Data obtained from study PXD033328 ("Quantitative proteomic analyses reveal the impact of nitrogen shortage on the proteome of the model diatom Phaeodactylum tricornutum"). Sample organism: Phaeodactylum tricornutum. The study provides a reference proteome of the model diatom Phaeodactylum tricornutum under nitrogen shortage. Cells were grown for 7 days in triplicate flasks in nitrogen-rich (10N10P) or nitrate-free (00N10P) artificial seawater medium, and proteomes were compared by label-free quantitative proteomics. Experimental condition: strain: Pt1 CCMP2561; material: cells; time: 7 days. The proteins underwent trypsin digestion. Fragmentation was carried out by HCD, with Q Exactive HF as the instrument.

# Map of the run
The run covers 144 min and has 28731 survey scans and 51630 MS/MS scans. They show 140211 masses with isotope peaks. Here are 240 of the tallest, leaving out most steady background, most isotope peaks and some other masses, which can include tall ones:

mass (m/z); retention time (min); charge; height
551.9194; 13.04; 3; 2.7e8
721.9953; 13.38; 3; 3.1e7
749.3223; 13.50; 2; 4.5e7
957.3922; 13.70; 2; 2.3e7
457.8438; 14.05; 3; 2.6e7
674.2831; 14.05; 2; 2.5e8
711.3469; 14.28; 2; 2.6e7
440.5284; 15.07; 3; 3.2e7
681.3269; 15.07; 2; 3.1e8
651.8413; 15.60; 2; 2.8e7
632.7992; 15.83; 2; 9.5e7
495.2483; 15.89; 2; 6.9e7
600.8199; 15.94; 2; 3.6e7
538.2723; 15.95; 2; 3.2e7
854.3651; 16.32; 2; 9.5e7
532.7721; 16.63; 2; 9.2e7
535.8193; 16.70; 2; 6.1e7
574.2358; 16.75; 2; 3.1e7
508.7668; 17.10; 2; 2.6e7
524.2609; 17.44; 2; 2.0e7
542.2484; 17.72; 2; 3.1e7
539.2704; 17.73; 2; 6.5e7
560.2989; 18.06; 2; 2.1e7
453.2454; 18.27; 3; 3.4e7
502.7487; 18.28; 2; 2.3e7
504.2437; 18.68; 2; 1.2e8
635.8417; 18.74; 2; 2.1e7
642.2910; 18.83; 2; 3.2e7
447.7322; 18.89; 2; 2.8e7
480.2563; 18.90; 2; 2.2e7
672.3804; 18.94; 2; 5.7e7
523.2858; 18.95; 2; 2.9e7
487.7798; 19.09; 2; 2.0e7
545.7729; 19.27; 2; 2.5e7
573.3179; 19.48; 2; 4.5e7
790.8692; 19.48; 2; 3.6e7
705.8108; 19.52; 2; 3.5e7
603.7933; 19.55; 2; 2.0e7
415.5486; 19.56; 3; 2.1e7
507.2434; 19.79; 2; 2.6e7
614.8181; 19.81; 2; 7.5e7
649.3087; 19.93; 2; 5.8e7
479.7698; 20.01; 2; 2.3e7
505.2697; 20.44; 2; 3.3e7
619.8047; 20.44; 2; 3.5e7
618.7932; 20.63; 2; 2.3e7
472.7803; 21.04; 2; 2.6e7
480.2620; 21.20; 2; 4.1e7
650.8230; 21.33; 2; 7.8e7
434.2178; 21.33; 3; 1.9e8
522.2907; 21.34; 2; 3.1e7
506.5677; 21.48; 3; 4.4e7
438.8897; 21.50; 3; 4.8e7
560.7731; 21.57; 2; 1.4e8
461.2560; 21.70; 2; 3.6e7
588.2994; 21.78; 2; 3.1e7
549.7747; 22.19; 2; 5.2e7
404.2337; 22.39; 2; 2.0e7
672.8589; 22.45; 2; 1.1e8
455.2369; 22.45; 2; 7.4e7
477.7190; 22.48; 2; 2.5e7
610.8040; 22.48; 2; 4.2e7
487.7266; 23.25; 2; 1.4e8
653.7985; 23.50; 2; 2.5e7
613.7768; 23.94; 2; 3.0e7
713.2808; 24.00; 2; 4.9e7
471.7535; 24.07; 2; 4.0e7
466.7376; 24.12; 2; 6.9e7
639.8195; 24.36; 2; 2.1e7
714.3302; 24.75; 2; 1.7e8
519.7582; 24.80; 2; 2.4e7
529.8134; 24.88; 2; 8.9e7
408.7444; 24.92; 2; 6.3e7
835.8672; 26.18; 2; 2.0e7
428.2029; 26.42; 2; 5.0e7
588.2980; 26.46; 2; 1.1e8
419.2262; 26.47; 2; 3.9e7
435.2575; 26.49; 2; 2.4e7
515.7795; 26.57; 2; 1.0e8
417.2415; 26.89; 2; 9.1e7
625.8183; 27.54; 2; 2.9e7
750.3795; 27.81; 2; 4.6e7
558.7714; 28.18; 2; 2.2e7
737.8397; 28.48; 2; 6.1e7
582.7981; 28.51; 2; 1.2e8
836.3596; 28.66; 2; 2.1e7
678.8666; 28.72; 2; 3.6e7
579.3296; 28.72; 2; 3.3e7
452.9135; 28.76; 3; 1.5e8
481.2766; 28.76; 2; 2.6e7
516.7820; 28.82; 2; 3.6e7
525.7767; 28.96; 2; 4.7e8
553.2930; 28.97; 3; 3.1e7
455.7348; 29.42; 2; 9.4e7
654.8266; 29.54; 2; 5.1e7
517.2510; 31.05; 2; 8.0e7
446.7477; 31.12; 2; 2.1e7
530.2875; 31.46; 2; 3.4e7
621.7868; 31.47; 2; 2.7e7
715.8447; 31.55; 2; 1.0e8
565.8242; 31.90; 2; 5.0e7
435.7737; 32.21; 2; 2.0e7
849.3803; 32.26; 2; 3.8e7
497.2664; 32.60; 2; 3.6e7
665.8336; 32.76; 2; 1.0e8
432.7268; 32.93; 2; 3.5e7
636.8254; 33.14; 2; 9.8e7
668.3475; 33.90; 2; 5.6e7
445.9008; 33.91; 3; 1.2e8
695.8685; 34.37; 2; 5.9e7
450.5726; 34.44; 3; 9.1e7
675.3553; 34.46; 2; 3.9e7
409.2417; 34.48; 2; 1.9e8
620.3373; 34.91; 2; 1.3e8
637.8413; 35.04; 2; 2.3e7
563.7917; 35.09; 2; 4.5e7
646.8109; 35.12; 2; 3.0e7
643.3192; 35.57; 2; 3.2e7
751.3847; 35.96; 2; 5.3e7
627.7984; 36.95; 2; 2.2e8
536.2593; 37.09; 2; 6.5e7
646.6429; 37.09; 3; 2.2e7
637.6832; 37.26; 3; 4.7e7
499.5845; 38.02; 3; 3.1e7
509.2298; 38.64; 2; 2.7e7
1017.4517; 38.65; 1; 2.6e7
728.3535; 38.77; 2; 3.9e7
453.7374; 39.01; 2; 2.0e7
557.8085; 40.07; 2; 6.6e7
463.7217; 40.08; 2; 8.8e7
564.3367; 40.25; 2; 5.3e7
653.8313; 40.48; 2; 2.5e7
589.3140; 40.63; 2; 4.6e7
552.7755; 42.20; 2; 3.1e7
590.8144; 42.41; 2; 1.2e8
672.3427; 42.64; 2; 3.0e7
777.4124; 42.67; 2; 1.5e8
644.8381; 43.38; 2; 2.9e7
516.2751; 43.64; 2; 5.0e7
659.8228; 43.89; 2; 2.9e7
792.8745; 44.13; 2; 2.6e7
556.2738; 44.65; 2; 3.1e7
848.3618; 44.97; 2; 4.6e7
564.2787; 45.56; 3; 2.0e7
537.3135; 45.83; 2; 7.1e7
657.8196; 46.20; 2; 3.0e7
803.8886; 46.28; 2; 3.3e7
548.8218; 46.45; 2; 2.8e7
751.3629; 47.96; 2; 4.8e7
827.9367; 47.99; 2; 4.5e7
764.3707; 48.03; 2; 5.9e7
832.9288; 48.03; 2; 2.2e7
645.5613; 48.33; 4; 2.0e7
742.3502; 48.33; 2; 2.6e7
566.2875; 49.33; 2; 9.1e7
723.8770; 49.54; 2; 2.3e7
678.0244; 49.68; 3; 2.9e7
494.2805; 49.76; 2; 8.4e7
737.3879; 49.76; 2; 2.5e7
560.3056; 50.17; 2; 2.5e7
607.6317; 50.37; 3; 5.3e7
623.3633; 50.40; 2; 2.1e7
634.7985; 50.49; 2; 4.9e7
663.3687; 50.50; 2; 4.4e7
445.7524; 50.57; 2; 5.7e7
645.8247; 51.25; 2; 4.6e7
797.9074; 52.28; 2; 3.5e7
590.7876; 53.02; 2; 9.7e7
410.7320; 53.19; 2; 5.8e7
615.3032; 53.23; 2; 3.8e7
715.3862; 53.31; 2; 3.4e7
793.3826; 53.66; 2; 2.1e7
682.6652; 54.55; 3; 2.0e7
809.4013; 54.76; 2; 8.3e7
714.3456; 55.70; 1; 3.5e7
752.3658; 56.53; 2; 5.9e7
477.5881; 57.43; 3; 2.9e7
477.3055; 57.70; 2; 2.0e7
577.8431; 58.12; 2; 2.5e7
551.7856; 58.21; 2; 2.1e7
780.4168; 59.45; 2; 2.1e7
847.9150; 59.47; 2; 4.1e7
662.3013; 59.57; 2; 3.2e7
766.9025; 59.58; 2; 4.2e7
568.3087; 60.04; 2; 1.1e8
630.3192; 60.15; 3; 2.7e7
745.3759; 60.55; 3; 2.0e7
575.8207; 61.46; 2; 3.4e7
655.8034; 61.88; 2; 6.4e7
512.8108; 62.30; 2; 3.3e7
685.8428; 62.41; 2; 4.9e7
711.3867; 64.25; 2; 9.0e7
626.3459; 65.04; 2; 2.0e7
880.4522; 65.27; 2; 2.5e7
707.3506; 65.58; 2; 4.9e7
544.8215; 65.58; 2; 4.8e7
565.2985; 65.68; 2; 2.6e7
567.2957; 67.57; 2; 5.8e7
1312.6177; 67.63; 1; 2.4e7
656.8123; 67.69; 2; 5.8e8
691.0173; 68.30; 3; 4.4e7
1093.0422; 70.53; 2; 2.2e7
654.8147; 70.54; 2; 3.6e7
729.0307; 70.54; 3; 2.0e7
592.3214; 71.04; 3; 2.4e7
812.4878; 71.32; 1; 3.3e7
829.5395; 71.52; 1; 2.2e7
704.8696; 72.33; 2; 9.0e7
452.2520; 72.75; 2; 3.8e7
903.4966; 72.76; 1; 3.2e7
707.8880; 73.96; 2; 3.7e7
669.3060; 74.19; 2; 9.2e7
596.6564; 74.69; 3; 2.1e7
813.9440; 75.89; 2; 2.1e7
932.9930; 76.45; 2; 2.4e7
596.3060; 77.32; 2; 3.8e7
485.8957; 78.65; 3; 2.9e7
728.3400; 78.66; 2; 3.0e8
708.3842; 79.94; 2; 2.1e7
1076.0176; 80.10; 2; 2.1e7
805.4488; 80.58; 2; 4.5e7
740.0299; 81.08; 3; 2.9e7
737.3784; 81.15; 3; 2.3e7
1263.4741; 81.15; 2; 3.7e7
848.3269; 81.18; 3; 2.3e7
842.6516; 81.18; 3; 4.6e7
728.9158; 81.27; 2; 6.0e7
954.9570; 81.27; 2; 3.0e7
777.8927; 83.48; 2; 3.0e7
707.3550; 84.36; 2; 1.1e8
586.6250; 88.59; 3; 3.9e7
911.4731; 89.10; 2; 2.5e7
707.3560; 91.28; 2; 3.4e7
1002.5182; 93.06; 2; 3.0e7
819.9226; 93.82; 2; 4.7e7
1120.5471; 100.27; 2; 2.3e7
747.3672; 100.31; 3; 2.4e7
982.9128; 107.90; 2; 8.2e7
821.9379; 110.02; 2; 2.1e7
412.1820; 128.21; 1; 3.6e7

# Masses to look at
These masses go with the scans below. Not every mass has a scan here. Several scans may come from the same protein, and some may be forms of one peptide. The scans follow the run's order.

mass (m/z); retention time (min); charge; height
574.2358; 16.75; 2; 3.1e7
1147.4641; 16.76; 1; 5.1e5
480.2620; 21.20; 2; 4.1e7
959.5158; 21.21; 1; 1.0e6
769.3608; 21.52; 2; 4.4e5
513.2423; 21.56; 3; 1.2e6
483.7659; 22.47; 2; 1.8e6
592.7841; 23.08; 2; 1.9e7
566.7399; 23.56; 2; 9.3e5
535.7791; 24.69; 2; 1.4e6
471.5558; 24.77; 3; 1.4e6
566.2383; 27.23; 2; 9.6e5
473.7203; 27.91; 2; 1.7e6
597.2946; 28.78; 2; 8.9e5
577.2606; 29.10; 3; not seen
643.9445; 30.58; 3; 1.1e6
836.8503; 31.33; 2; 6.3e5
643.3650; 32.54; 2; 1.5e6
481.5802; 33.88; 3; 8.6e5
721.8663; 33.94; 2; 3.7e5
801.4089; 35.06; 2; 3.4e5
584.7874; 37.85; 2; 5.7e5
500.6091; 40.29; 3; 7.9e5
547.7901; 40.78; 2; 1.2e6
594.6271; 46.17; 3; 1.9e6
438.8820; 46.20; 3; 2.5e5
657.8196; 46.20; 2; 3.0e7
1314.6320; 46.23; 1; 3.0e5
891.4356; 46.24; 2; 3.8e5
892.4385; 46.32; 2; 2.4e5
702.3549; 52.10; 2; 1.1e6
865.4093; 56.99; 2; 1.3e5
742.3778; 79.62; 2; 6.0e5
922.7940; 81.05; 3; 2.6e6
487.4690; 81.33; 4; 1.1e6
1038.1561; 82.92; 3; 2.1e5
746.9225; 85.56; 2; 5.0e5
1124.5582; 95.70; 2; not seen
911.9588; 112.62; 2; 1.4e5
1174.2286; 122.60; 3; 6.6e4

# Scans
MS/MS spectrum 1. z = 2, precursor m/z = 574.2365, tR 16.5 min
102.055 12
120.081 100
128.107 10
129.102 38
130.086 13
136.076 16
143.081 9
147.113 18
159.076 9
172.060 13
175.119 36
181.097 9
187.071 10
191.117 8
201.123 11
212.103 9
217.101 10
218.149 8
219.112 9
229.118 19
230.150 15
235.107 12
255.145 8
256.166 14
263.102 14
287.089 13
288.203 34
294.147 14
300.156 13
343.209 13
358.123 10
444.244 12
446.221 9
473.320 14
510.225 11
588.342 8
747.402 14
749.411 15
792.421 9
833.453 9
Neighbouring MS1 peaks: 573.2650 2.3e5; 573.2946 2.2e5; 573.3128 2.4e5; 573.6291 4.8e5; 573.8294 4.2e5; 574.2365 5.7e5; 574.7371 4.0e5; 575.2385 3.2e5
Fragment ions: 147.113 = y1, 294.147 = y2, 510.225 = y4, 263.102 = b2, 129.102 = y1-H2O, 130.086 = y1-NH3, 230.150 = y2-CH4SO, 235.107 = a2, 102.055 = imm E, 120.081 = imm F
Interpretation: FDEM[+15.9949]VTDM[+15.9949]K
Probability correct: 0.99
From: 14-3-3-like protein (PHATRDRAFT_5651, B7G5Y2)

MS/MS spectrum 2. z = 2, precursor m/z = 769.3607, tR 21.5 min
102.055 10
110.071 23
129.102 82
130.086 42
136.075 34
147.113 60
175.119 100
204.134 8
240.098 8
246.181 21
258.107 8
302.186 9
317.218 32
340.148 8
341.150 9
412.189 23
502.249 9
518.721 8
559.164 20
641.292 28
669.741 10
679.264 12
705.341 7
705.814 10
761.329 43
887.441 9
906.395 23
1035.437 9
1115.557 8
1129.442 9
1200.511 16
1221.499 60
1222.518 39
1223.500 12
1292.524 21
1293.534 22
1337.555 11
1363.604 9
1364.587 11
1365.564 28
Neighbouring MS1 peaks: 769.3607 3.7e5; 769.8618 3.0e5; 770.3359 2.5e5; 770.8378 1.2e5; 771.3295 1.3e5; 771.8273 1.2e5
Fragment ions: 147.113 = y1, 246.181 = y2, 317.218 = y3, 679.264 = b5, 906.395 = b7, 1035.437 = b8, 1221.499 = b10, 129.102 = y1-H2O, 130.086 = y1-NH3, 102.055 = a1, 258.107 = internal ADA, 136.075 = imm Y
Interpretation: EYRDDLNEADAVK
Probability correct: 0.99
From: Proteasome subunit beta (PHATRDRAFT_19341, B7FVS5)

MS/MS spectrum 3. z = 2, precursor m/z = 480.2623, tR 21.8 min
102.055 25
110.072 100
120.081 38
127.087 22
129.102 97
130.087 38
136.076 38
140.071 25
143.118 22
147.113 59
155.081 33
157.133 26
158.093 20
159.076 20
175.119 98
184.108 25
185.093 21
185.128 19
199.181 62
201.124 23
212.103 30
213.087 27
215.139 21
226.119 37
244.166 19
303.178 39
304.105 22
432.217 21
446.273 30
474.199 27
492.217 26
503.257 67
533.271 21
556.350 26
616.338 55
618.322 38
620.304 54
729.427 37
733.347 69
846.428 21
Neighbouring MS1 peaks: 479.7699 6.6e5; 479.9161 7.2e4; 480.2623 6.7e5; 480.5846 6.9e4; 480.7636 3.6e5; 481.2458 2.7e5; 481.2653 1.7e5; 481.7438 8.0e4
Fragment ions: 175.119 = y1, 446.273 = y4, 618.322 = y6, 733.347 = y7, 846.428 = y8, 158.093 = y1-NH3, 199.181 = a2
Interpretation: LLDGDTVAR
Probability correct: 0.99
From: CRAL-TRIO domain-containing protein (PHATRDRAFT_44341, B7FTS0)

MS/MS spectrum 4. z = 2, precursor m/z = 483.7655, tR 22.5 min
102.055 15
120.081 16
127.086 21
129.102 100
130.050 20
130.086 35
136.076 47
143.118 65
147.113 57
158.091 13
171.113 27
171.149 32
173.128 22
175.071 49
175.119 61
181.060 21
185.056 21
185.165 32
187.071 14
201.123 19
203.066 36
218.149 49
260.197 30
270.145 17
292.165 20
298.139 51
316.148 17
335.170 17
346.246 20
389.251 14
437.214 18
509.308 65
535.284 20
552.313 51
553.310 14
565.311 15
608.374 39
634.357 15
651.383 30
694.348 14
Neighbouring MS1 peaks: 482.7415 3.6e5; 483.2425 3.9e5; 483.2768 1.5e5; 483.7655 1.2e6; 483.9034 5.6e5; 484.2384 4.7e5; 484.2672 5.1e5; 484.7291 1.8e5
Fragment ions: 147.113 = y1, 218.149 = y2, 389.251 = y3, 552.313 = y4, 651.383 = y5, 203.066 = b2, 316.148 = b3, 129.102 = y1-H2O, 130.086 = y1-NH3, 201.123 = y2-NH3, 535.284 = y4-NH3, 634.357 = y5-NH3, 185.056 = b2-H2O, 298.139 = b3-H2O, 175.071 = a2, 335.170 = internal YK[+43.0058], 136.076 = imm Y
Interpretation: DSLVYK[+43.0058]AK
Probability correct: 0.90
From: 14-3-3-like protein (PHATRDRAFT_5651, B7G5Y2)

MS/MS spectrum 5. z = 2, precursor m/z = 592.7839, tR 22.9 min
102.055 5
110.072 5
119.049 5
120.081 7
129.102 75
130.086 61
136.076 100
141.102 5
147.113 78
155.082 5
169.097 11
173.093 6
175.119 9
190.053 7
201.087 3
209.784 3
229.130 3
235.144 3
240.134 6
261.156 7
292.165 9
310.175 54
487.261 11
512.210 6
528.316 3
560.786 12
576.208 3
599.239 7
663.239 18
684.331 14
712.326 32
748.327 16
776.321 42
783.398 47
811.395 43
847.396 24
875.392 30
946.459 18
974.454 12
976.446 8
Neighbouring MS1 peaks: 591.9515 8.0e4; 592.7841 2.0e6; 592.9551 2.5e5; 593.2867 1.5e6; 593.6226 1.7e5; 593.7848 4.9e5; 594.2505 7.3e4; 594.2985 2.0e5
Fragment ions: 147.113 = y1, 310.175 = y2, 190.053 = b1, 576.208 = b4, 663.239 = b5, 776.321 = b6, 875.392 = b7, 129.102 = y1-H2O, 130.086 = y1-NH3, 292.165 = y2-H2O, 512.210 = b4-CH4SO, 599.239 = b5-CH4SO, 712.326 = b6-CH4SO, 811.395 = b7-CH4SO, 974.454 = b8-CH4SO, 748.327 = a6, 847.396 = a7, 560.786 = parent-CH4SO(2+), 136.076 = imm Y
Interpretation: [+42.0106]-M[+15.9949]DRDSLVYK
Probability correct: 0.99
From: 14-3-3-like protein (PHATRDRAFT_5651, B7G5Y2)

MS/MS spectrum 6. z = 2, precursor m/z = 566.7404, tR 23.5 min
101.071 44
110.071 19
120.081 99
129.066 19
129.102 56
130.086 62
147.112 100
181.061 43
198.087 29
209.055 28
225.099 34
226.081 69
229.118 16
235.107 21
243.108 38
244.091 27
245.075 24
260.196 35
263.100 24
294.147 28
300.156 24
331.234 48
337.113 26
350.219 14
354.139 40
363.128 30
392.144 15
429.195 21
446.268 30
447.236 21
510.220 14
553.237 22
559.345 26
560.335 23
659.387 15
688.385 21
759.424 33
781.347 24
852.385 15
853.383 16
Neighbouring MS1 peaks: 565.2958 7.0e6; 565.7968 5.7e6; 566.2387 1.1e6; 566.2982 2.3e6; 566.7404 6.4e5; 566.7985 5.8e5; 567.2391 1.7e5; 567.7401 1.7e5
Fragment ions: 147.112 = y1, 294.147 = y2, 510.220 = y4, 263.100 = b2, 392.144 = b3, 129.102 = y1-H2O, 130.086 = y1-NH3, 235.107 = a2, 120.081 = imm F
Interpretation: FDEMVTDM[+15.9949]K as its M+1 isotope
Probability correct: 0.99
From: 14-3-3-like protein (PHATRDRAFT_5651, B7G5Y2)

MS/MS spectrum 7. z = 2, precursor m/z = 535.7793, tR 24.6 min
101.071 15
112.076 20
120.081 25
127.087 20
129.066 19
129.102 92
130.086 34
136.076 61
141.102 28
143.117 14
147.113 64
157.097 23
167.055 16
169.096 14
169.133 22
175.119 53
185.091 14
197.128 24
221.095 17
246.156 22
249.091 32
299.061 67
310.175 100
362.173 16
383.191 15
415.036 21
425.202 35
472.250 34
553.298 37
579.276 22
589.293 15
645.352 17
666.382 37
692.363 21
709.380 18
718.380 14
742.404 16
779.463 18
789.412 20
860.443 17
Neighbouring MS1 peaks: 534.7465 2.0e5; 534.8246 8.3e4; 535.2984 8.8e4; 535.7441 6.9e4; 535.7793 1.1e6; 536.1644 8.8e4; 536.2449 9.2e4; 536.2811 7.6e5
Fragment ions: 147.113 = y1, 310.175 = y2, 425.202 = y3, 553.298 = y4, 666.382 = y5, 779.463 = y6, 129.102 = y1-H2O, 130.086 = y1-NH3, 136.076 = imm Y
Interpretation: [+43.0058]-M[+15.9949]TIIKDYK
Probability correct: 0.70
Lower-ranked matches: M[+15.9949]TIIK[+43.0058]DYK - 0.10; anything else - 0.20
Too few site-determining ions to place the modification firmly.
From: 14-3-3-like protein (PHATRDRAFT_5651, B7G5Y2), if the peptide is right

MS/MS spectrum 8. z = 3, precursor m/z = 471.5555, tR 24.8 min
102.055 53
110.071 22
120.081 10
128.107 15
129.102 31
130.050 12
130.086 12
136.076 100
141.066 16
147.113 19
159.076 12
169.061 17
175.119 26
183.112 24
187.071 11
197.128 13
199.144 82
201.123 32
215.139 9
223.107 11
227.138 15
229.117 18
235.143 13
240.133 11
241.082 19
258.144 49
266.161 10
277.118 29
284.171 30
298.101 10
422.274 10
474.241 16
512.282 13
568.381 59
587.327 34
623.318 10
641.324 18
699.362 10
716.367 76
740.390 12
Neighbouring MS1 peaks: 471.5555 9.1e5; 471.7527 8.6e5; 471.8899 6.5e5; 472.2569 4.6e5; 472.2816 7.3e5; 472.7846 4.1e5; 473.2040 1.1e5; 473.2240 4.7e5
Fragment ions: 147.113 = y1, 284.171 = y2, 512.282 = y4, 641.324 = y5, 740.390 = y6, 187.071 = b2, 129.102 = y1-H2O, 130.086 = y1-NH3, 266.161 = y2-H2O, 623.318 = y5-H2O, 169.061 = b2-H2O, 298.101 = b3-H2O, 102.055 = a1, 159.076 = a2, 110.071 = imm H
Interpretation: EGEEVEVELDHK
Probability correct: 0.99
From: CRAL-TRIO domain-containing protein (PHATRDRAFT_44341, B7FTS0)

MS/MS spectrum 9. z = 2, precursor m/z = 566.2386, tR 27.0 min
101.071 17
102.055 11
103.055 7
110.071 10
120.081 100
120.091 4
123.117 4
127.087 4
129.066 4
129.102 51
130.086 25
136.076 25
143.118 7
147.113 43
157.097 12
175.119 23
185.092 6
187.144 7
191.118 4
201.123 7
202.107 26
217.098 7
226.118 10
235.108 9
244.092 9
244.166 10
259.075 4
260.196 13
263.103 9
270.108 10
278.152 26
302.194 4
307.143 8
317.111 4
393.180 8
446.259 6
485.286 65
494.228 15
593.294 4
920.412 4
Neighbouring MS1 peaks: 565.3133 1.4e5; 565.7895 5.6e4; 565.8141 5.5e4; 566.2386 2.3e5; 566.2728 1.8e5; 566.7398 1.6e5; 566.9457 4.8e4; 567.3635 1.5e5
Relative to scan 1, the neutral mass is about 16.00 Da lighter. The peaks in common include that scan's b2 and y1. Shifted by that mass: scan 1's y2 to 278.152, y4 to 494.228.
Fragment ions: 147.113 = y1, 278.152 = y2, 393.180 = y3, 494.228 = y4, 593.294 = y5, 263.103 = b2, 129.102 = y1-H2O, 130.086 = y1-NH3, 235.108 = a2, 102.055 = imm E, 120.081 = imm F
Interpretation: FDEM[+15.9949]VTDMK
Probability correct: 0.99
From: 14-3-3-like protein (PHATRDRAFT_5651, B7G5Y2)

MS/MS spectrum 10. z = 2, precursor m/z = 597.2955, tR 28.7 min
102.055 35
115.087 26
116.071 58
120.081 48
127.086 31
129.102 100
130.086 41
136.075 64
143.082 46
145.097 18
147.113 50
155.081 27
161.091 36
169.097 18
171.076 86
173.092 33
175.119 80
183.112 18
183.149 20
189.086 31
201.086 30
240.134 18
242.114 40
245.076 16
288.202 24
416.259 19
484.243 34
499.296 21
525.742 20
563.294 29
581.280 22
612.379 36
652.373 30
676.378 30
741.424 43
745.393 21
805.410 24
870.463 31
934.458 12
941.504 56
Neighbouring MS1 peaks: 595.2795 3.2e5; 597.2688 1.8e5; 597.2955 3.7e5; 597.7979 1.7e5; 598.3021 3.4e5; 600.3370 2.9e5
Fragment ions: 175.119 = y1, 288.202 = y2, 416.259 = y3, 563.294 = y4, 676.378 = y5, 934.458 = y7, 189.086 = b2, 499.296 = y4-CH4SO, 612.379 = y5-CH4SO, 741.424 = y6-CH4SO, 870.463 = y7-CH4SO, 941.504 = y8-CH4SO, 171.076 = b2-H2O, 242.114 = b3-H2O, 161.091 = a2, 102.055 = imm E
Interpretation: STAEEIM[+15.9949]QLR
Probability correct: 0.99
From: Uncharacterized protein (PHATR_21006, B5Y3G3)

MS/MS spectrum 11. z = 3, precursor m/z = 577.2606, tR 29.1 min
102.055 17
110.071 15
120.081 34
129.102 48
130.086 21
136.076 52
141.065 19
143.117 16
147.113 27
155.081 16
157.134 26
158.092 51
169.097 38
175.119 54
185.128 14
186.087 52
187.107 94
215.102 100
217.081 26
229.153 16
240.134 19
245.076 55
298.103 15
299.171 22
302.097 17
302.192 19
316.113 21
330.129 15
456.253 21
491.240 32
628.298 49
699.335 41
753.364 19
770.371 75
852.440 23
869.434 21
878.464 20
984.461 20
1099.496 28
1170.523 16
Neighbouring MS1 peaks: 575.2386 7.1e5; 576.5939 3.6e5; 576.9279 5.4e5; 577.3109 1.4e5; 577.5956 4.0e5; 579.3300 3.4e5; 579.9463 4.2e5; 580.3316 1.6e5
Fragment ions: 175.119 = y1, 491.240 = y4, 628.298 = y5, 699.335 = y6, 770.371 = y7, 869.434 = y8, 984.461 = y9, 1099.496 = y10, 1170.523 = y11, 215.102 = b2, 158.092 = y1-NH3, 187.107 = a2, 217.081 = internal DE-CO, 245.076 = internal DE, 298.103 = internal DEA-H2O, 302.097 = internal ADD, 316.113 = internal DEA, 330.129 = internal DVD, 102.055 = imm E, 110.071 = imm H
Interpretation: VDVDEADDVAAHC[+57.0215]GVR as its M+2 isotope
Probability correct: 0.99
From: Thioredoxin (Trx-h1, B7G0C9)

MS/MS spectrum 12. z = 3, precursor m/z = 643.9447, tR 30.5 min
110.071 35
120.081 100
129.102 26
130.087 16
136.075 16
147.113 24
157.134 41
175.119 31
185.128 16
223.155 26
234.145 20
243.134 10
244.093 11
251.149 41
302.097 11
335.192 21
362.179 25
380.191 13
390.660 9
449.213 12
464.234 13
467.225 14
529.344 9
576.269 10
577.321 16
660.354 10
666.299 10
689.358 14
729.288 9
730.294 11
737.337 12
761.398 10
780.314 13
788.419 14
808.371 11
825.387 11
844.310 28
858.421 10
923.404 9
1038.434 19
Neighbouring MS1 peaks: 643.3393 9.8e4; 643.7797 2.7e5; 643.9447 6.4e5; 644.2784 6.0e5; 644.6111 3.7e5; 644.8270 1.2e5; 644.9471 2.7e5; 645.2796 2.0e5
Fragment ions: 147.113 = y1, 234.145 = y2, 335.192 = y3, 464.234 = y4, 577.321 = y5, 251.149 = b2, 380.191 = b3, 467.225 = b4, 729.288 = b6, 844.310 = b7, 129.102 = y1-H2O, 130.087 = y1-NH3, 660.354 = y6-CH4SO, 761.398 = y7-CH4SO, 808.371 = y7-NH3, 362.179 = b3-H2O, 449.213 = b4-H2O, 780.314 = b7-CH4SO, 223.155 = a2, 243.134 = internal LE, 110.071 = imm H, 120.081 = imm F
Interpretation: HLESM[+15.9949]DDFNTM[+15.9949]LETSK
Probability correct: 0.99
From: Thioredoxin (Trx-h1, B7G0C9)

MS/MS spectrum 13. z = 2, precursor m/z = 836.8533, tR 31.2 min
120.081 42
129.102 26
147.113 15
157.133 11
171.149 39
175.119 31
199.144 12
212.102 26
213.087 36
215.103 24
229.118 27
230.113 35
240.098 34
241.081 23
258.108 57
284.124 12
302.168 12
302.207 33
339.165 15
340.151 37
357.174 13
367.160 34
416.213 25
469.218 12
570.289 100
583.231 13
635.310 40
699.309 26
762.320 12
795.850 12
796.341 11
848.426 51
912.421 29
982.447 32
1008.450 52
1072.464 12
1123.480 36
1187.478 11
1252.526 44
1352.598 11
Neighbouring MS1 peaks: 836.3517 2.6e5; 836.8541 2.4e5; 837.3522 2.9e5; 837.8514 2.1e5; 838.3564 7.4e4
Fragment ions: 175.119 = y1, 469.218 = y3, 699.309 = y5, 912.421 = y8, 1072.464 = y9, 1187.478 = y10, 258.108 = b2, 357.174 = b3, 635.310 = y5-CH4SO, 848.426 = y8-CH4SO, 1008.450 = y9-CH4SO, 1123.480 = y10-CH4SO, 1252.526 = y11-CH4SO, 240.098 = b2-H2O, 241.081 = b2-NH3, 339.165 = b3-H2O, 340.151 = b3-NH3, 583.231 = b5-H2O, 230.113 = a2, 120.081 = imm F
Interpretation: QEVEDC[+57.0215]GGVTEFM[+15.9949]R
Probability correct: 0.99
From: CRAL-TRIO domain-containing protein (PHATRDRAFT_44341, B7FTS0)

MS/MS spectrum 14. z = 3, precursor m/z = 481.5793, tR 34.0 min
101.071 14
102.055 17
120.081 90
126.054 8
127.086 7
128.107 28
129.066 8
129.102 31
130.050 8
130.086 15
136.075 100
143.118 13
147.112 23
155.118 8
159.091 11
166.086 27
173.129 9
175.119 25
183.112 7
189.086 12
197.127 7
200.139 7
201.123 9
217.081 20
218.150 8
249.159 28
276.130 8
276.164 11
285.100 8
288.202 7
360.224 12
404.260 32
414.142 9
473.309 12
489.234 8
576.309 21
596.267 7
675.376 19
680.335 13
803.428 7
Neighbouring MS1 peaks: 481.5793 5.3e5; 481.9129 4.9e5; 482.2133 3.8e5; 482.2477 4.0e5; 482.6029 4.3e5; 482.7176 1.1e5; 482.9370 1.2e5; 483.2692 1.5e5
Fragment ions: 147.112 = y1, 404.260 = y3, 576.309 = y5, 675.376 = y6, 803.428 = y7, 129.102 = y1-H2O, 130.086 = y1-NH3, 249.159 = a2, 173.129 = internal LS-CO, 183.112 = internal LS-H2O, 189.086 = internal SE-CO, 201.123 = internal LS, 217.081 = internal SE, 101.071 = imm Q, 102.055 = imm E, 120.081 = imm F, 136.075 = imm Y
Interpretation: YLSEFQVGDTRK
Probability correct: 0.90
From: 14-3-3-like protein (PHATRDRAFT_5651, B7G5Y2)

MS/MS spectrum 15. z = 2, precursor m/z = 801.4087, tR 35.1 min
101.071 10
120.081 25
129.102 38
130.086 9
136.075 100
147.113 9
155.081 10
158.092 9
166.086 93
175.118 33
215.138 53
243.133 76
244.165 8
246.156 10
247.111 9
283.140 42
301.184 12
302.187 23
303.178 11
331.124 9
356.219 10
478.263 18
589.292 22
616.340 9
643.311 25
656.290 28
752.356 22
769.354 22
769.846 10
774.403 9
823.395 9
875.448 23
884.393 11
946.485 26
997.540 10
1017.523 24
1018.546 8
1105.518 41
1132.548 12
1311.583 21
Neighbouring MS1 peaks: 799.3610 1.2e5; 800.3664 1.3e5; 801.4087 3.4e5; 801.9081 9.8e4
Fragment ions: 175.118 = y1, 303.178 = y2, 774.403 = y7, 875.448 = y8, 946.485 = y9, 1017.523 = y10, 1132.548 = y11, 243.133 = b2, 158.092 = y1-NH3, 215.138 = a2, 101.071 = imm Q
Interpretation: ELVQDAATTEAAVQR
Probability correct: 0.99
From: Histone deacetylase domain-containing protein (PHATR_43919, B5Y4S0)

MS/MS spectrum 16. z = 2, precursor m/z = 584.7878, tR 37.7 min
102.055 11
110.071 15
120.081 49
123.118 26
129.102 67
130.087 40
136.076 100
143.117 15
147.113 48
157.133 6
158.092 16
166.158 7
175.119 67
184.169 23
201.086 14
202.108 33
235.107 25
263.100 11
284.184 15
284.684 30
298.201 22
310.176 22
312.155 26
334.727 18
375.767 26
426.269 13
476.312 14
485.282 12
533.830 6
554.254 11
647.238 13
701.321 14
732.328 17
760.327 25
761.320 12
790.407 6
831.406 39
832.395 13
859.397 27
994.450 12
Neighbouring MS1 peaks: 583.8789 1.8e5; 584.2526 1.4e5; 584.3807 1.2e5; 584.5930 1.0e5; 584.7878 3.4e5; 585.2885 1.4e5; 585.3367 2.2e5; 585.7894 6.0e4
Relative to scan 5, the neutral mass is about 15.99 Da lighter. Shared peaks include that scan's y1 and y2. Moved by the same mass: scan 5's b5 to 647.238, b6 to 760.327, b7 to 859.397.
Fragment ions: 147.113 = y1, 310.176 = y2, 647.238 = b5, 760.327 = b6, 859.397 = b7, 129.102 = y1-H2O, 130.087 = y1-NH3, 732.328 = a6, 831.406 = a7, 136.076 = imm Y
Interpretation: [+42.0106]-MDRDSLVYK
Probability correct: 0.99
From: 14-3-3-like protein (PHATRDRAFT_5651, B7G5Y2)

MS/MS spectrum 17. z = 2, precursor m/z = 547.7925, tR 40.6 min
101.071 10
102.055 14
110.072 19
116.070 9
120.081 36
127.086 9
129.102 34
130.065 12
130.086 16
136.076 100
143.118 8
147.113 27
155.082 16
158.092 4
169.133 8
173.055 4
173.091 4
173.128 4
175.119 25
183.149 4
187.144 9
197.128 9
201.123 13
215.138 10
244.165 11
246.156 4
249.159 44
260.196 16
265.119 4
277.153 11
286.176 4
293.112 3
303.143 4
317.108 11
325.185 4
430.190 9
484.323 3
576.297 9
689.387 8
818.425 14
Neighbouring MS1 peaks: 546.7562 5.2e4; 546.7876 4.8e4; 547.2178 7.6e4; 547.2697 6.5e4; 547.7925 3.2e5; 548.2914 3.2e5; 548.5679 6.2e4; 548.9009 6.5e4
Fragment ions: 147.113 = y1, 260.196 = y2, 576.297 = y5, 689.387 = y6, 818.425 = y7, 277.153 = b2, 129.102 = y1-H2O, 130.086 = y1-NH3, 249.159 = a2, 173.128 = internal LS-CO, 201.123 = internal LS, 265.119 = internal YE-CO, 293.112 = internal YE, 317.108 = internal SND, 430.190 = internal LSND, 102.055 = imm E, 136.076 = imm Y
Interpretation: LYELSNDIK
Probability correct: 0.99
From: Proteasome subunit beta (PHATRDRAFT_19341, B7FVS5)

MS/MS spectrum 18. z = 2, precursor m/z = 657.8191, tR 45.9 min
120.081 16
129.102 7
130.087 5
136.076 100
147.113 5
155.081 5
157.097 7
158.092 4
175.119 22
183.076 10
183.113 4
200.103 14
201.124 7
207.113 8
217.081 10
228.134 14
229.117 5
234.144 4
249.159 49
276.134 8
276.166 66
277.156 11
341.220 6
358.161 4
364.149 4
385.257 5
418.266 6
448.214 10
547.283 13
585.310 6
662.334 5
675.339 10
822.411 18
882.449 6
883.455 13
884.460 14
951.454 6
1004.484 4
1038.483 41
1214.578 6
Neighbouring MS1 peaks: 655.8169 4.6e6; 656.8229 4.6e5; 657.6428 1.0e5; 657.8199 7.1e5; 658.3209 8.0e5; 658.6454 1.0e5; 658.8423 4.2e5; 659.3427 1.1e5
Relative to scan 14, the neutral mass is about 128.09 Da lighter. Shifted by that mass: scan 14's y3 to 276.166 (y2 here), y5 to 448.214 (y4 here), y6 to 547.283 (y5 here), y7 to 675.339 (y6 here).
Fragment ions: 175.119 = y1, 276.166 = y2, 448.214 = y4, 547.283 = y5, 675.339 = y6, 822.411 = y7, 951.454 = y8, 1038.483 = y9, 277.156 = b2, 158.092 = y1-NH3, 249.159 = a2, 129.102 = internal VG-CO, 157.097 = internal VG, 183.113 = internal LS-H2O, 201.124 = internal LS, 217.081 = internal SE, 228.134 = internal QV, 276.134 = internal FQ, 364.149 = internal SEF, 120.081 = imm F, 136.076 = imm Y
Interpretation: YLSEFQVGDTR
Probability correct: 0.99
From: 14-3-3-like protein (PHATRDRAFT_5651, B7G5Y2)

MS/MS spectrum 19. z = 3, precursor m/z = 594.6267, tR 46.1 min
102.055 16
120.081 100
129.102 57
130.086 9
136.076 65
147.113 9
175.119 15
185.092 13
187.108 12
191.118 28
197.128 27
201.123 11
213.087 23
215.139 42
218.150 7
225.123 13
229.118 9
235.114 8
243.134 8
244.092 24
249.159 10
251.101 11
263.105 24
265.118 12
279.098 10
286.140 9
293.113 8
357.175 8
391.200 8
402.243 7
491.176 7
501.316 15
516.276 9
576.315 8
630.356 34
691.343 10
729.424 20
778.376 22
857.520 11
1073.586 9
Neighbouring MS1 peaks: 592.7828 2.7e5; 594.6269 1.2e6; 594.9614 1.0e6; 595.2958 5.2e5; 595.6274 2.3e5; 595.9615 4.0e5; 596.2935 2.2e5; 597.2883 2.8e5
Fragment ions: 175.119 = y1, 402.243 = y3, 501.316 = y4, 630.356 = y5, 729.424 = y6, 857.520 = y7, 1073.586 = y9, 191.118 = a2, 185.092 = internal PD-CO, 201.123 = internal VE-CO, 213.087 = internal PD, 229.118 = internal VE, 251.101 = internal DY-CO, 279.098 = internal DY, 491.176 = internal PDYD, 102.055 = imm E, 120.081 = imm F, 136.076 = imm Y
Interpretation: FAPDYDTDKVEVLNR
Probability correct: 0.99
From: CRAL-TRIO domain-containing protein (PHATRDRAFT_44341, B7FTS0)

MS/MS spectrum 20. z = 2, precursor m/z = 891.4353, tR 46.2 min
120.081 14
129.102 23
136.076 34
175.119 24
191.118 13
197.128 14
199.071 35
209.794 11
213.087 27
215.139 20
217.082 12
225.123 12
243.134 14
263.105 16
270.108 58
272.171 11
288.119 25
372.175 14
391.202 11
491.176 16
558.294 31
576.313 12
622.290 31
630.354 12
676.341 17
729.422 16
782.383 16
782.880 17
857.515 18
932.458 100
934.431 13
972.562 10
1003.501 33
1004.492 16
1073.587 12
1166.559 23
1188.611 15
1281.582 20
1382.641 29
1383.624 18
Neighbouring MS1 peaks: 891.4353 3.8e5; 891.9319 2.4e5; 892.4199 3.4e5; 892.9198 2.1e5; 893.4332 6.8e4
Same neutral mass as scan 19, at another charge and at about the same time. The peaks in common include that scan's y1, y5, y6, y7 and y9.
Fragment ions: 175.119 = y1, 630.354 = y5, 729.422 = y6, 857.515 = y7, 1073.587 = y9, 1188.611 = y10, 676.341 = y11(2+), 782.383 = y13(2+), 191.118 = a2, 491.176 = internal PDYD, 120.081 = imm F, 136.076 = imm Y, 782.880 = y13(2+)+i
Interpretation: FAPDYDTDKVEVLNR
Probability correct: 0.99
From: CRAL-TRIO domain-containing protein (PHATRDRAFT_44341, B7FTS0)
Looks chimeric with: DTALTDYAPQGQYSPR (2+), giving 217.082 = b2, 272.171 = y2, 288.119 = b3, 932.458 = y8, 1166.559 = y10, 1281.582 = y11

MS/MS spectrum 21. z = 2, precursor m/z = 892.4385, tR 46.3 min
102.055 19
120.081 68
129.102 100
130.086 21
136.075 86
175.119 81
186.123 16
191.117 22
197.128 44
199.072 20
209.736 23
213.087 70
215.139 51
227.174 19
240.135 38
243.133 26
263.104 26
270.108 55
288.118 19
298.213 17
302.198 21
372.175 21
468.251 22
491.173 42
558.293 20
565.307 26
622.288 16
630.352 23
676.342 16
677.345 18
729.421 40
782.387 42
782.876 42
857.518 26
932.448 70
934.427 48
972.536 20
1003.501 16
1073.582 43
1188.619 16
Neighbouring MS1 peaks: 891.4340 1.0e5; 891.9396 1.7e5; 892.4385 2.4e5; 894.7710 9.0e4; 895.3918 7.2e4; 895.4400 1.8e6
Fragment ions: 175.119 = y1, 630.352 = y5, 729.421 = y6, 857.518 = y7, 972.536 = y8, 1073.582 = y9, 1188.619 = y10, 676.342 = y11(2+), 782.387 = y13(2+), 191.117 = a2, 491.173 = internal PDYD, 102.055 = imm E, 120.081 = imm F, 136.075 = imm Y
Interpretation: FAPDYDTDKVEVLNR as its M+2 isotope
Probability correct: 0.99
From: CRAL-TRIO domain-containing protein (PHATRDRAFT_44341, B7FTS0)

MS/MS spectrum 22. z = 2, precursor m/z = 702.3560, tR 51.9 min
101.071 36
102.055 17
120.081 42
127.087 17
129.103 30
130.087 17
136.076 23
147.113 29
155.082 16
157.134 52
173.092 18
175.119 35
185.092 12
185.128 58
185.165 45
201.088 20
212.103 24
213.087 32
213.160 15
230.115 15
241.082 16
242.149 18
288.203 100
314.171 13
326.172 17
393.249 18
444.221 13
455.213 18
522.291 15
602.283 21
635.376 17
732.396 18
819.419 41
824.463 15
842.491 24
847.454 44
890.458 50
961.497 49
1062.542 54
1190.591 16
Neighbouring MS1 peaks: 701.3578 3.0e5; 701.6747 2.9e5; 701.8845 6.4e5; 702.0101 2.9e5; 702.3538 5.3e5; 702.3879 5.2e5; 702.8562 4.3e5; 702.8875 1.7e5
Fragment ions: 147.113 = y1, 393.249 = y3, 522.291 = y4, 635.376 = y5, 847.454 = y7, 961.497 = y8, 185.128 = b2, 314.171 = b3, 129.103 = y1-H2O, 130.087 = y1-NH3, 732.396 = y6-H2O, 157.134 = a2, 326.172 = internal PDI, 455.213 = internal PDIE, 602.283 = internal PDIEF, 102.055 = imm E, 120.081 = imm F
Interpretation: LAEENPDIEFVK
Probability correct: 0.99
From: Thioredoxin (Trx-h1, B7G0C9)

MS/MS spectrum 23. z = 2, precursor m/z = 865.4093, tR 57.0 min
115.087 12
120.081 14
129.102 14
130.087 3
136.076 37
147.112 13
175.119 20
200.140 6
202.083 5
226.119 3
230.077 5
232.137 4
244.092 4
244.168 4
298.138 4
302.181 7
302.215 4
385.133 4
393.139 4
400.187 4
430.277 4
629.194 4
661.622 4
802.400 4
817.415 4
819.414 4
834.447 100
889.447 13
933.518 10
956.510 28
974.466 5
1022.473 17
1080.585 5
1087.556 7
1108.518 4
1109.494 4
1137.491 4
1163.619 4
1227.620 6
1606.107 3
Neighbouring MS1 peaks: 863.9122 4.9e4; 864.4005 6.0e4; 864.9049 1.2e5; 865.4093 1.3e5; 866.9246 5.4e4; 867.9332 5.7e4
Fragment ions: 175.119 = y1, 232.137 = y2, 834.447 = y8, 933.518 = y9, 1080.585 = y10, 1227.620 = y11, 817.415 = y8-NH3, 1163.619 = y11-CH4SO, 115.087 = a2, 202.083 = internal DN-CO, 230.077 = internal DN, 244.092 = internal NE, 120.081 = imm F, 136.076 = imm Y
Interpretation: AADNEM[+15.9949]FVPGYATIGR as its M+2 isotope
Probability correct: 0.90
From: CRAL-TRIO domain-containing protein (PHATRDRAFT_44341, B7FTS0)

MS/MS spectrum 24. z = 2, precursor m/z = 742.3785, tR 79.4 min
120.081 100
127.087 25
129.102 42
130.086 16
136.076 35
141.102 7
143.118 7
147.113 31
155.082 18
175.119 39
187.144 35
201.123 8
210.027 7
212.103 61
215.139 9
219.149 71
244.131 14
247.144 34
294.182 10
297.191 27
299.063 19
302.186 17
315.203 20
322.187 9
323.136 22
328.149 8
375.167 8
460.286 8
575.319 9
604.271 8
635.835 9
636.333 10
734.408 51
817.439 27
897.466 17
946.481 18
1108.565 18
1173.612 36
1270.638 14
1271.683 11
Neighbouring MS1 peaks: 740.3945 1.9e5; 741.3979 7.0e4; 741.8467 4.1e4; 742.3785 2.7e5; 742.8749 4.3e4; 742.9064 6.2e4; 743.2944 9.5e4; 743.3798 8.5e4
Fragment ions: 147.113 = y1, 294.182 = y2, 734.408 = y6, 897.466 = y7, 1108.565 = y9, 247.144 = b2, 129.102 = y1-H2O, 130.086 = y1-NH3, 219.149 = a2, 187.144 = internal TL-CO, 212.103 = internal PN, 215.139 = internal TL, 328.149 = internal PET, 375.167 = internal PNY, 120.081 = imm F, 136.076 = imm Y
Interpretation: VFEPNYPETLFK
Probability correct: 0.99
From: CRAL-TRIO domain-containing protein (PHATRDRAFT_44341, B7FTS0)

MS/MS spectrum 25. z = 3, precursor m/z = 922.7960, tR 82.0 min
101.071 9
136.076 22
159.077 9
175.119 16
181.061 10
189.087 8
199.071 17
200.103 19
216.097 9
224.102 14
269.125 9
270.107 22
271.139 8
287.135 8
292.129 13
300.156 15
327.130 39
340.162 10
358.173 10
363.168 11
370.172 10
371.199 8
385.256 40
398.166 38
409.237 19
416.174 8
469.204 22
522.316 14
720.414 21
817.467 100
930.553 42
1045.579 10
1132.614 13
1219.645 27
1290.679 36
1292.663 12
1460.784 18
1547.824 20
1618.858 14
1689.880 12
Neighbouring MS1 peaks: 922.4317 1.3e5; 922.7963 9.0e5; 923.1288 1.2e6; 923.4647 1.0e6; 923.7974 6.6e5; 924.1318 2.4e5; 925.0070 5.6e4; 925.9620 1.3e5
Fragment ions: 175.119 = y1, 385.256 = y3, 522.316 = y4, 720.414 = y6, 817.467 = y7, 409.237 = y7(2+), 930.553 = y8, 1045.579 = y9, 1132.614 = y10, 1219.645 = y11, 1290.679 = y12, 1460.784 = y14, 1547.824 = y15, 1618.858 = y16, 1689.880 = y17, 416.174 = b5, 199.071 = b2-H2O, 270.107 = b3-H2O, 327.130 = b4-H2O, 398.166 = b5-H2O, 469.204 = b6-H2O, 189.087 = a2, 159.077 = internal SA, 200.103 = internal QA, 216.097 = internal SAG, 271.139 = internal QAA, 287.135 = internal SAGA, 292.129 = internal YQ, 300.156 = internal ALD, 358.173 = internal QAAS, 363.168 = internal AYQ, 101.071 = imm Q, 136.076 = imm Y
Interpretation: ESAGAALDAYQAASGIASSDLPPTHPIR
Probability correct: 0.99
From: 14-3-3-like protein (PHATRDRAFT_5651, B7G5Y2)

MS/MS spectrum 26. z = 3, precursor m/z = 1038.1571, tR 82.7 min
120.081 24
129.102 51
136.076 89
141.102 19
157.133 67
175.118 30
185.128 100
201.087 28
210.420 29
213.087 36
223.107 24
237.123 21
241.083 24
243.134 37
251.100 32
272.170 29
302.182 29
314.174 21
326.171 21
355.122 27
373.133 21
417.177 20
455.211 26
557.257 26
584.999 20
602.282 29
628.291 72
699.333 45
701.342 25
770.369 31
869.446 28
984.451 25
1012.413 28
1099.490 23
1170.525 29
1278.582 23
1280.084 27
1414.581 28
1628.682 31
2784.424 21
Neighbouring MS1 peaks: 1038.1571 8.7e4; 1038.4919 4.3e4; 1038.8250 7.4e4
Fragment ions: 175.118 = y1, 628.291 = y5, 699.333 = y6, 770.369 = y7, 869.446 = y8, 984.451 = y9, 1099.490 = y10, 1170.525 = y11, 1414.581 = y13, 1628.682 = y15, 1278.582 = y23(2+), 185.128 = b2, 314.174 = b3, 557.257 = b5, 157.133 = a2, 201.087 = internal AE, 213.087 = internal PD, 243.134 = internal IE, 326.171 = internal PDI, 355.122 = internal EEN-H2O, 373.133 = internal EEN, 455.211 = internal PDIE, 602.282 = internal PDIEF, 120.081 = imm F
Interpretation: LAEENPDIEFVKVDVDEADDVAAHC[+57.0215]GVR
Probability correct: 0.90
From: Thioredoxin (Trx-h1, B7G0C9)

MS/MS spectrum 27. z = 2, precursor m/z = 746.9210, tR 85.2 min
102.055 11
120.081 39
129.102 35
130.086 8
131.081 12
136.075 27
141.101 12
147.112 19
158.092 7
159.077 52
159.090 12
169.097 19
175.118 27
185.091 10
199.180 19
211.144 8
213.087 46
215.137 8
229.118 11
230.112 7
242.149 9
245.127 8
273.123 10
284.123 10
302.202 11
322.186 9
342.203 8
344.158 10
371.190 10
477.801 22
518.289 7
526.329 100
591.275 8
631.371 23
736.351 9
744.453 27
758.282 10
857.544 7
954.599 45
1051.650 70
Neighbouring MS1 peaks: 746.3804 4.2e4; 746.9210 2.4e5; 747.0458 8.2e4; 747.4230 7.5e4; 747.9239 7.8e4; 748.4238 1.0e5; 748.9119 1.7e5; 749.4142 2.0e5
Fragment ions: 175.118 = y1, 518.289 = y4, 631.371 = y5, 744.453 = y6, 857.544 = y7, 954.599 = y8, 477.801 = y8(2+), 1051.650 = y9, 526.329 = y9(2+), 159.077 = b2, 230.112 = b3, 158.092 = y1-NH3, 131.081 = a2, 141.101 = internal AP-CO, 169.097 = internal AP, 185.091 = internal PD-CO, 211.144 = internal PL, 213.087 = internal PD, 215.137 = internal LT, 284.123 = internal APD, 102.055 = imm E
Interpretation: SAAPDPPLILTLER
Probability correct: 0.99
From: CRAL-TRIO domain-containing protein (PHATRDRAFT_44341, B7FTS0)

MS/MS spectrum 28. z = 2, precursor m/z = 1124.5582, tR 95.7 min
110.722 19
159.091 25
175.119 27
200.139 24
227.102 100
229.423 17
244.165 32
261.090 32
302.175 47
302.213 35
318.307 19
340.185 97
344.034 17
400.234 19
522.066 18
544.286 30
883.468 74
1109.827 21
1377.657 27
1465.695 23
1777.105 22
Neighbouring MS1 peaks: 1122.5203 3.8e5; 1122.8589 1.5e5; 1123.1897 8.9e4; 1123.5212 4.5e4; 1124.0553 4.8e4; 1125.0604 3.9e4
Fragment ions: none made
Interpretation: no confident match

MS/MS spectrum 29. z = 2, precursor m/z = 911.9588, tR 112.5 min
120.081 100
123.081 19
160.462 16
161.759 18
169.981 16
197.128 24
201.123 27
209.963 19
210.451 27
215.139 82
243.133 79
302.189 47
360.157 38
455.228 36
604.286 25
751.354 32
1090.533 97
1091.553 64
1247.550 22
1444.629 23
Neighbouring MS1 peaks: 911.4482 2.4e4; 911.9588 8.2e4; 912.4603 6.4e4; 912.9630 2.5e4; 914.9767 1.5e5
Fragment ions: 604.286 = y6, 751.354 = y7, 1090.533 = y10, 243.133 = b2, 215.139 = a2, 120.081 = imm F
Interpretation: EIFTELPLEFAAEADK
Probability correct: 0.90
From: Iron-sulfur cluster formation ABC transporter (sufB, A0A6B9XTB6)

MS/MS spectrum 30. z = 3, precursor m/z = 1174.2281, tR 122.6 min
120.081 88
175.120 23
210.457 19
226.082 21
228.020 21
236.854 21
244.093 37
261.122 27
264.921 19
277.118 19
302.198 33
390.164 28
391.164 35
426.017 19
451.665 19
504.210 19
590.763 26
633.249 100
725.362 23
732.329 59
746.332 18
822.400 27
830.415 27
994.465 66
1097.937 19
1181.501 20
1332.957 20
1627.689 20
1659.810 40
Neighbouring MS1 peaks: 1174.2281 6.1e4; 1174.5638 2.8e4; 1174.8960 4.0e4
Fragment ions: 175.120 = y1, 822.400 = y7, 261.122 = b2, 504.210 = b4, 391.164 = internal QDF, 120.081 = imm F
Interpretation: M[+15.9949]IDQIMRADFGYN[+0.9840]APVWKQISESAQDFVSR as its M+1 isotope
Probability correct: 0.25
Lower-ranked matches: NETDDSAM[+15.9949]VLNSIADAVTKYGHGDLMDAPRVAK - 0.10; M[+15.9949]IDQIMRADFGYNAPVWKQISESAQDFVSR as its M+2 isotope - 0.10; M[+15.9949]IDQIMRADFGYNAPVWKQ[+0.9840]ISESAQDFVSR as its M+1 isotope - 0.05; anything else - 0.50
From: Uncharacterized protein (PHATR_21006, B5Y3G3), if the peptide is right

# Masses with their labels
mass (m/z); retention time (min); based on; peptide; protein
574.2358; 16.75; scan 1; FDEM[+15.9949]VTDM[+15.9949]K; 14-3-3-like protein (B7G5Y2)
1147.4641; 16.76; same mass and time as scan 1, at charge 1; FDEM[+15.9949]VTDM[+15.9949]K; 14-3-3-like protein (B7G5Y2)
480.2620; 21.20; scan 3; LLDGDTVAR; CRAL-TRIO domain-containing protein (B7FTS0)
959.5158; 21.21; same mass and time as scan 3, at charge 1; LLDGDTVAR; CRAL-TRIO domain-containing protein (B7FTS0)
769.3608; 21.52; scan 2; EYRDDLNEADAVK; Proteasome subunit beta (B7FVS5)
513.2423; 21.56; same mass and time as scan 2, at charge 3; EYRDDLNEADAVK; Proteasome subunit beta (B7FVS5)
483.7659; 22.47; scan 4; DSLVYK[+43.0058]AK; 14-3-3-like protein (B7G5Y2)
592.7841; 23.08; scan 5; [+42.0106]-M[+15.9949]DRDSLVYK; 14-3-3-like protein (B7G5Y2)
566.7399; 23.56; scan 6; FDEMVTDM[+15.9949]K as its M+1 isotope; 14-3-3-like protein (B7G5Y2)
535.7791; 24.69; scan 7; [+43.0058]-M[+15.9949]TIIKDYK (uncertain); 14-3-3-like protein (B7G5Y2), if the peptide is right
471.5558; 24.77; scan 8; EGEEVEVELDHK; CRAL-TRIO domain-containing protein (B7FTS0)
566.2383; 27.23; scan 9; FDEM[+15.9949]VTDMK; 14-3-3-like protein (B7G5Y2)
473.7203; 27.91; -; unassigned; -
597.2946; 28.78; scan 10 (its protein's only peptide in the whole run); STAEEIM[+15.9949]QLR; Uncharacterized protein (B5Y3G3) (rests on one peptide)
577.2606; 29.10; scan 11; VDVDEADDVAAHC[+57.0215]GVR as its M+2 isotope; Trx-h1
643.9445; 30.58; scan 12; HLESM[+15.9949]DDFNTM[+15.9949]LETSK; Trx-h1
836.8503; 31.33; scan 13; QEVEDC[+57.0215]GGVTEFM[+15.9949]R; CRAL-TRIO domain-containing protein (B7FTS0)
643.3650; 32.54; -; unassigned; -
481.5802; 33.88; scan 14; YLSEFQVGDTRK; 14-3-3-like protein (B7G5Y2)
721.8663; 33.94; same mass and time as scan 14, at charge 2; YLSEFQVGDTRK; 14-3-3-like protein (B7G5Y2)
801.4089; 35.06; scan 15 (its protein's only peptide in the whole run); ELVQDAATTEAAVQR; Histone deacetylase domain-containing protein (B5Y4S0) (rests on one peptide)
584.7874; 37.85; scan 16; [+42.0106]-MDRDSLVYK; 14-3-3-like protein (B7G5Y2)
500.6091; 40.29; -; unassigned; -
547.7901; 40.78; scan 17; LYELSNDIK; Proteasome subunit beta (B7FVS5)
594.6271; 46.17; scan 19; FAPDYDTDKVEVLNR; CRAL-TRIO domain-containing protein (B7FTS0)
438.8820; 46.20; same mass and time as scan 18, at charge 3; YLSEFQVGDTR; 14-3-3-like protein (B7G5Y2)
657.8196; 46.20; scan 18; YLSEFQVGDTR; 14-3-3-like protein (B7G5Y2)
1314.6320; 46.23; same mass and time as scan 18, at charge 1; YLSEFQVGDTR; 14-3-3-like protein (B7G5Y2)
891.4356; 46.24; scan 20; FAPDYDTDKVEVLNR; CRAL-TRIO domain-containing protein (B7FTS0)
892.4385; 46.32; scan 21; FAPDYDTDKVEVLNR as its M+2 isotope; CRAL-TRIO domain-containing protein (B7FTS0)
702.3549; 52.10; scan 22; LAEENPDIEFVK; Trx-h1
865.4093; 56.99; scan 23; AADNEM[+15.9949]FVPGYATIGR as its M+2 isotope; CRAL-TRIO domain-containing protein (B7FTS0)
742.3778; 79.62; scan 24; VFEPNYPETLFK; CRAL-TRIO domain-containing protein (B7FTS0)
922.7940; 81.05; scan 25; ESAGAALDAYQAASGIASSDLPPTHPIR; 14-3-3-like protein (B7G5Y2)
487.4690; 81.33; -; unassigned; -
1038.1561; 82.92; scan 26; LAEENPDIEFVKVDVDEADDVAAHC[+57.0215]GVR; Trx-h1
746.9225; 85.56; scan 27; SAAPDPPLILTLER; CRAL-TRIO domain-containing protein (B7FTS0)
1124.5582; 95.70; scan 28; unassigned; -
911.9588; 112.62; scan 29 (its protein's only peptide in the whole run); EIFTELPLEFAAEADK; sufB (rests on one peptide)
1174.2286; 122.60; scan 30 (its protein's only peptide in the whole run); M[+15.9949]IDQIMRADFGYN[+0.9840]APVWKQISESAQDFVSR as its M+1 isotope (only a guess); Uncharacterized protein (B5Y3G3), if the peptide is right (rests on one peptide)

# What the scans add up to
- Scans 1, 4, 5, 6, 9, 14, 16, 18 and 25: 6 peptides of 14-3-3-like protein (PHATRDRAFT_5651, B7G5Y2). These scans cover residues 1-11, 19-27 and 126-165 of its 241 residues. Scan 7 may belong here too.
- Scans 2 and 17: 2 peptides of Proteasome subunit beta (PHATRDRAFT_19341, B7FVS5). These scans cover residues 66-74 and 145-157 of its 199 residues.
- Scans 3, 8, 13, 19, 20, 21, 23, 24 and 27: 7 peptides of CRAL-TRIO domain-containing protein (PHATRDRAFT_44341, B7FTS0). These scans cover residues 39-63, 84-110, 130-143, 285-296 and 343-356 of its 368 residues.
- Scans 11, 12, 22 and 26: 4 peptides of Thioredoxin (Trx-h1, B7G0C9). These scans cover residues 4-19 and 45-72 of its 105 residues.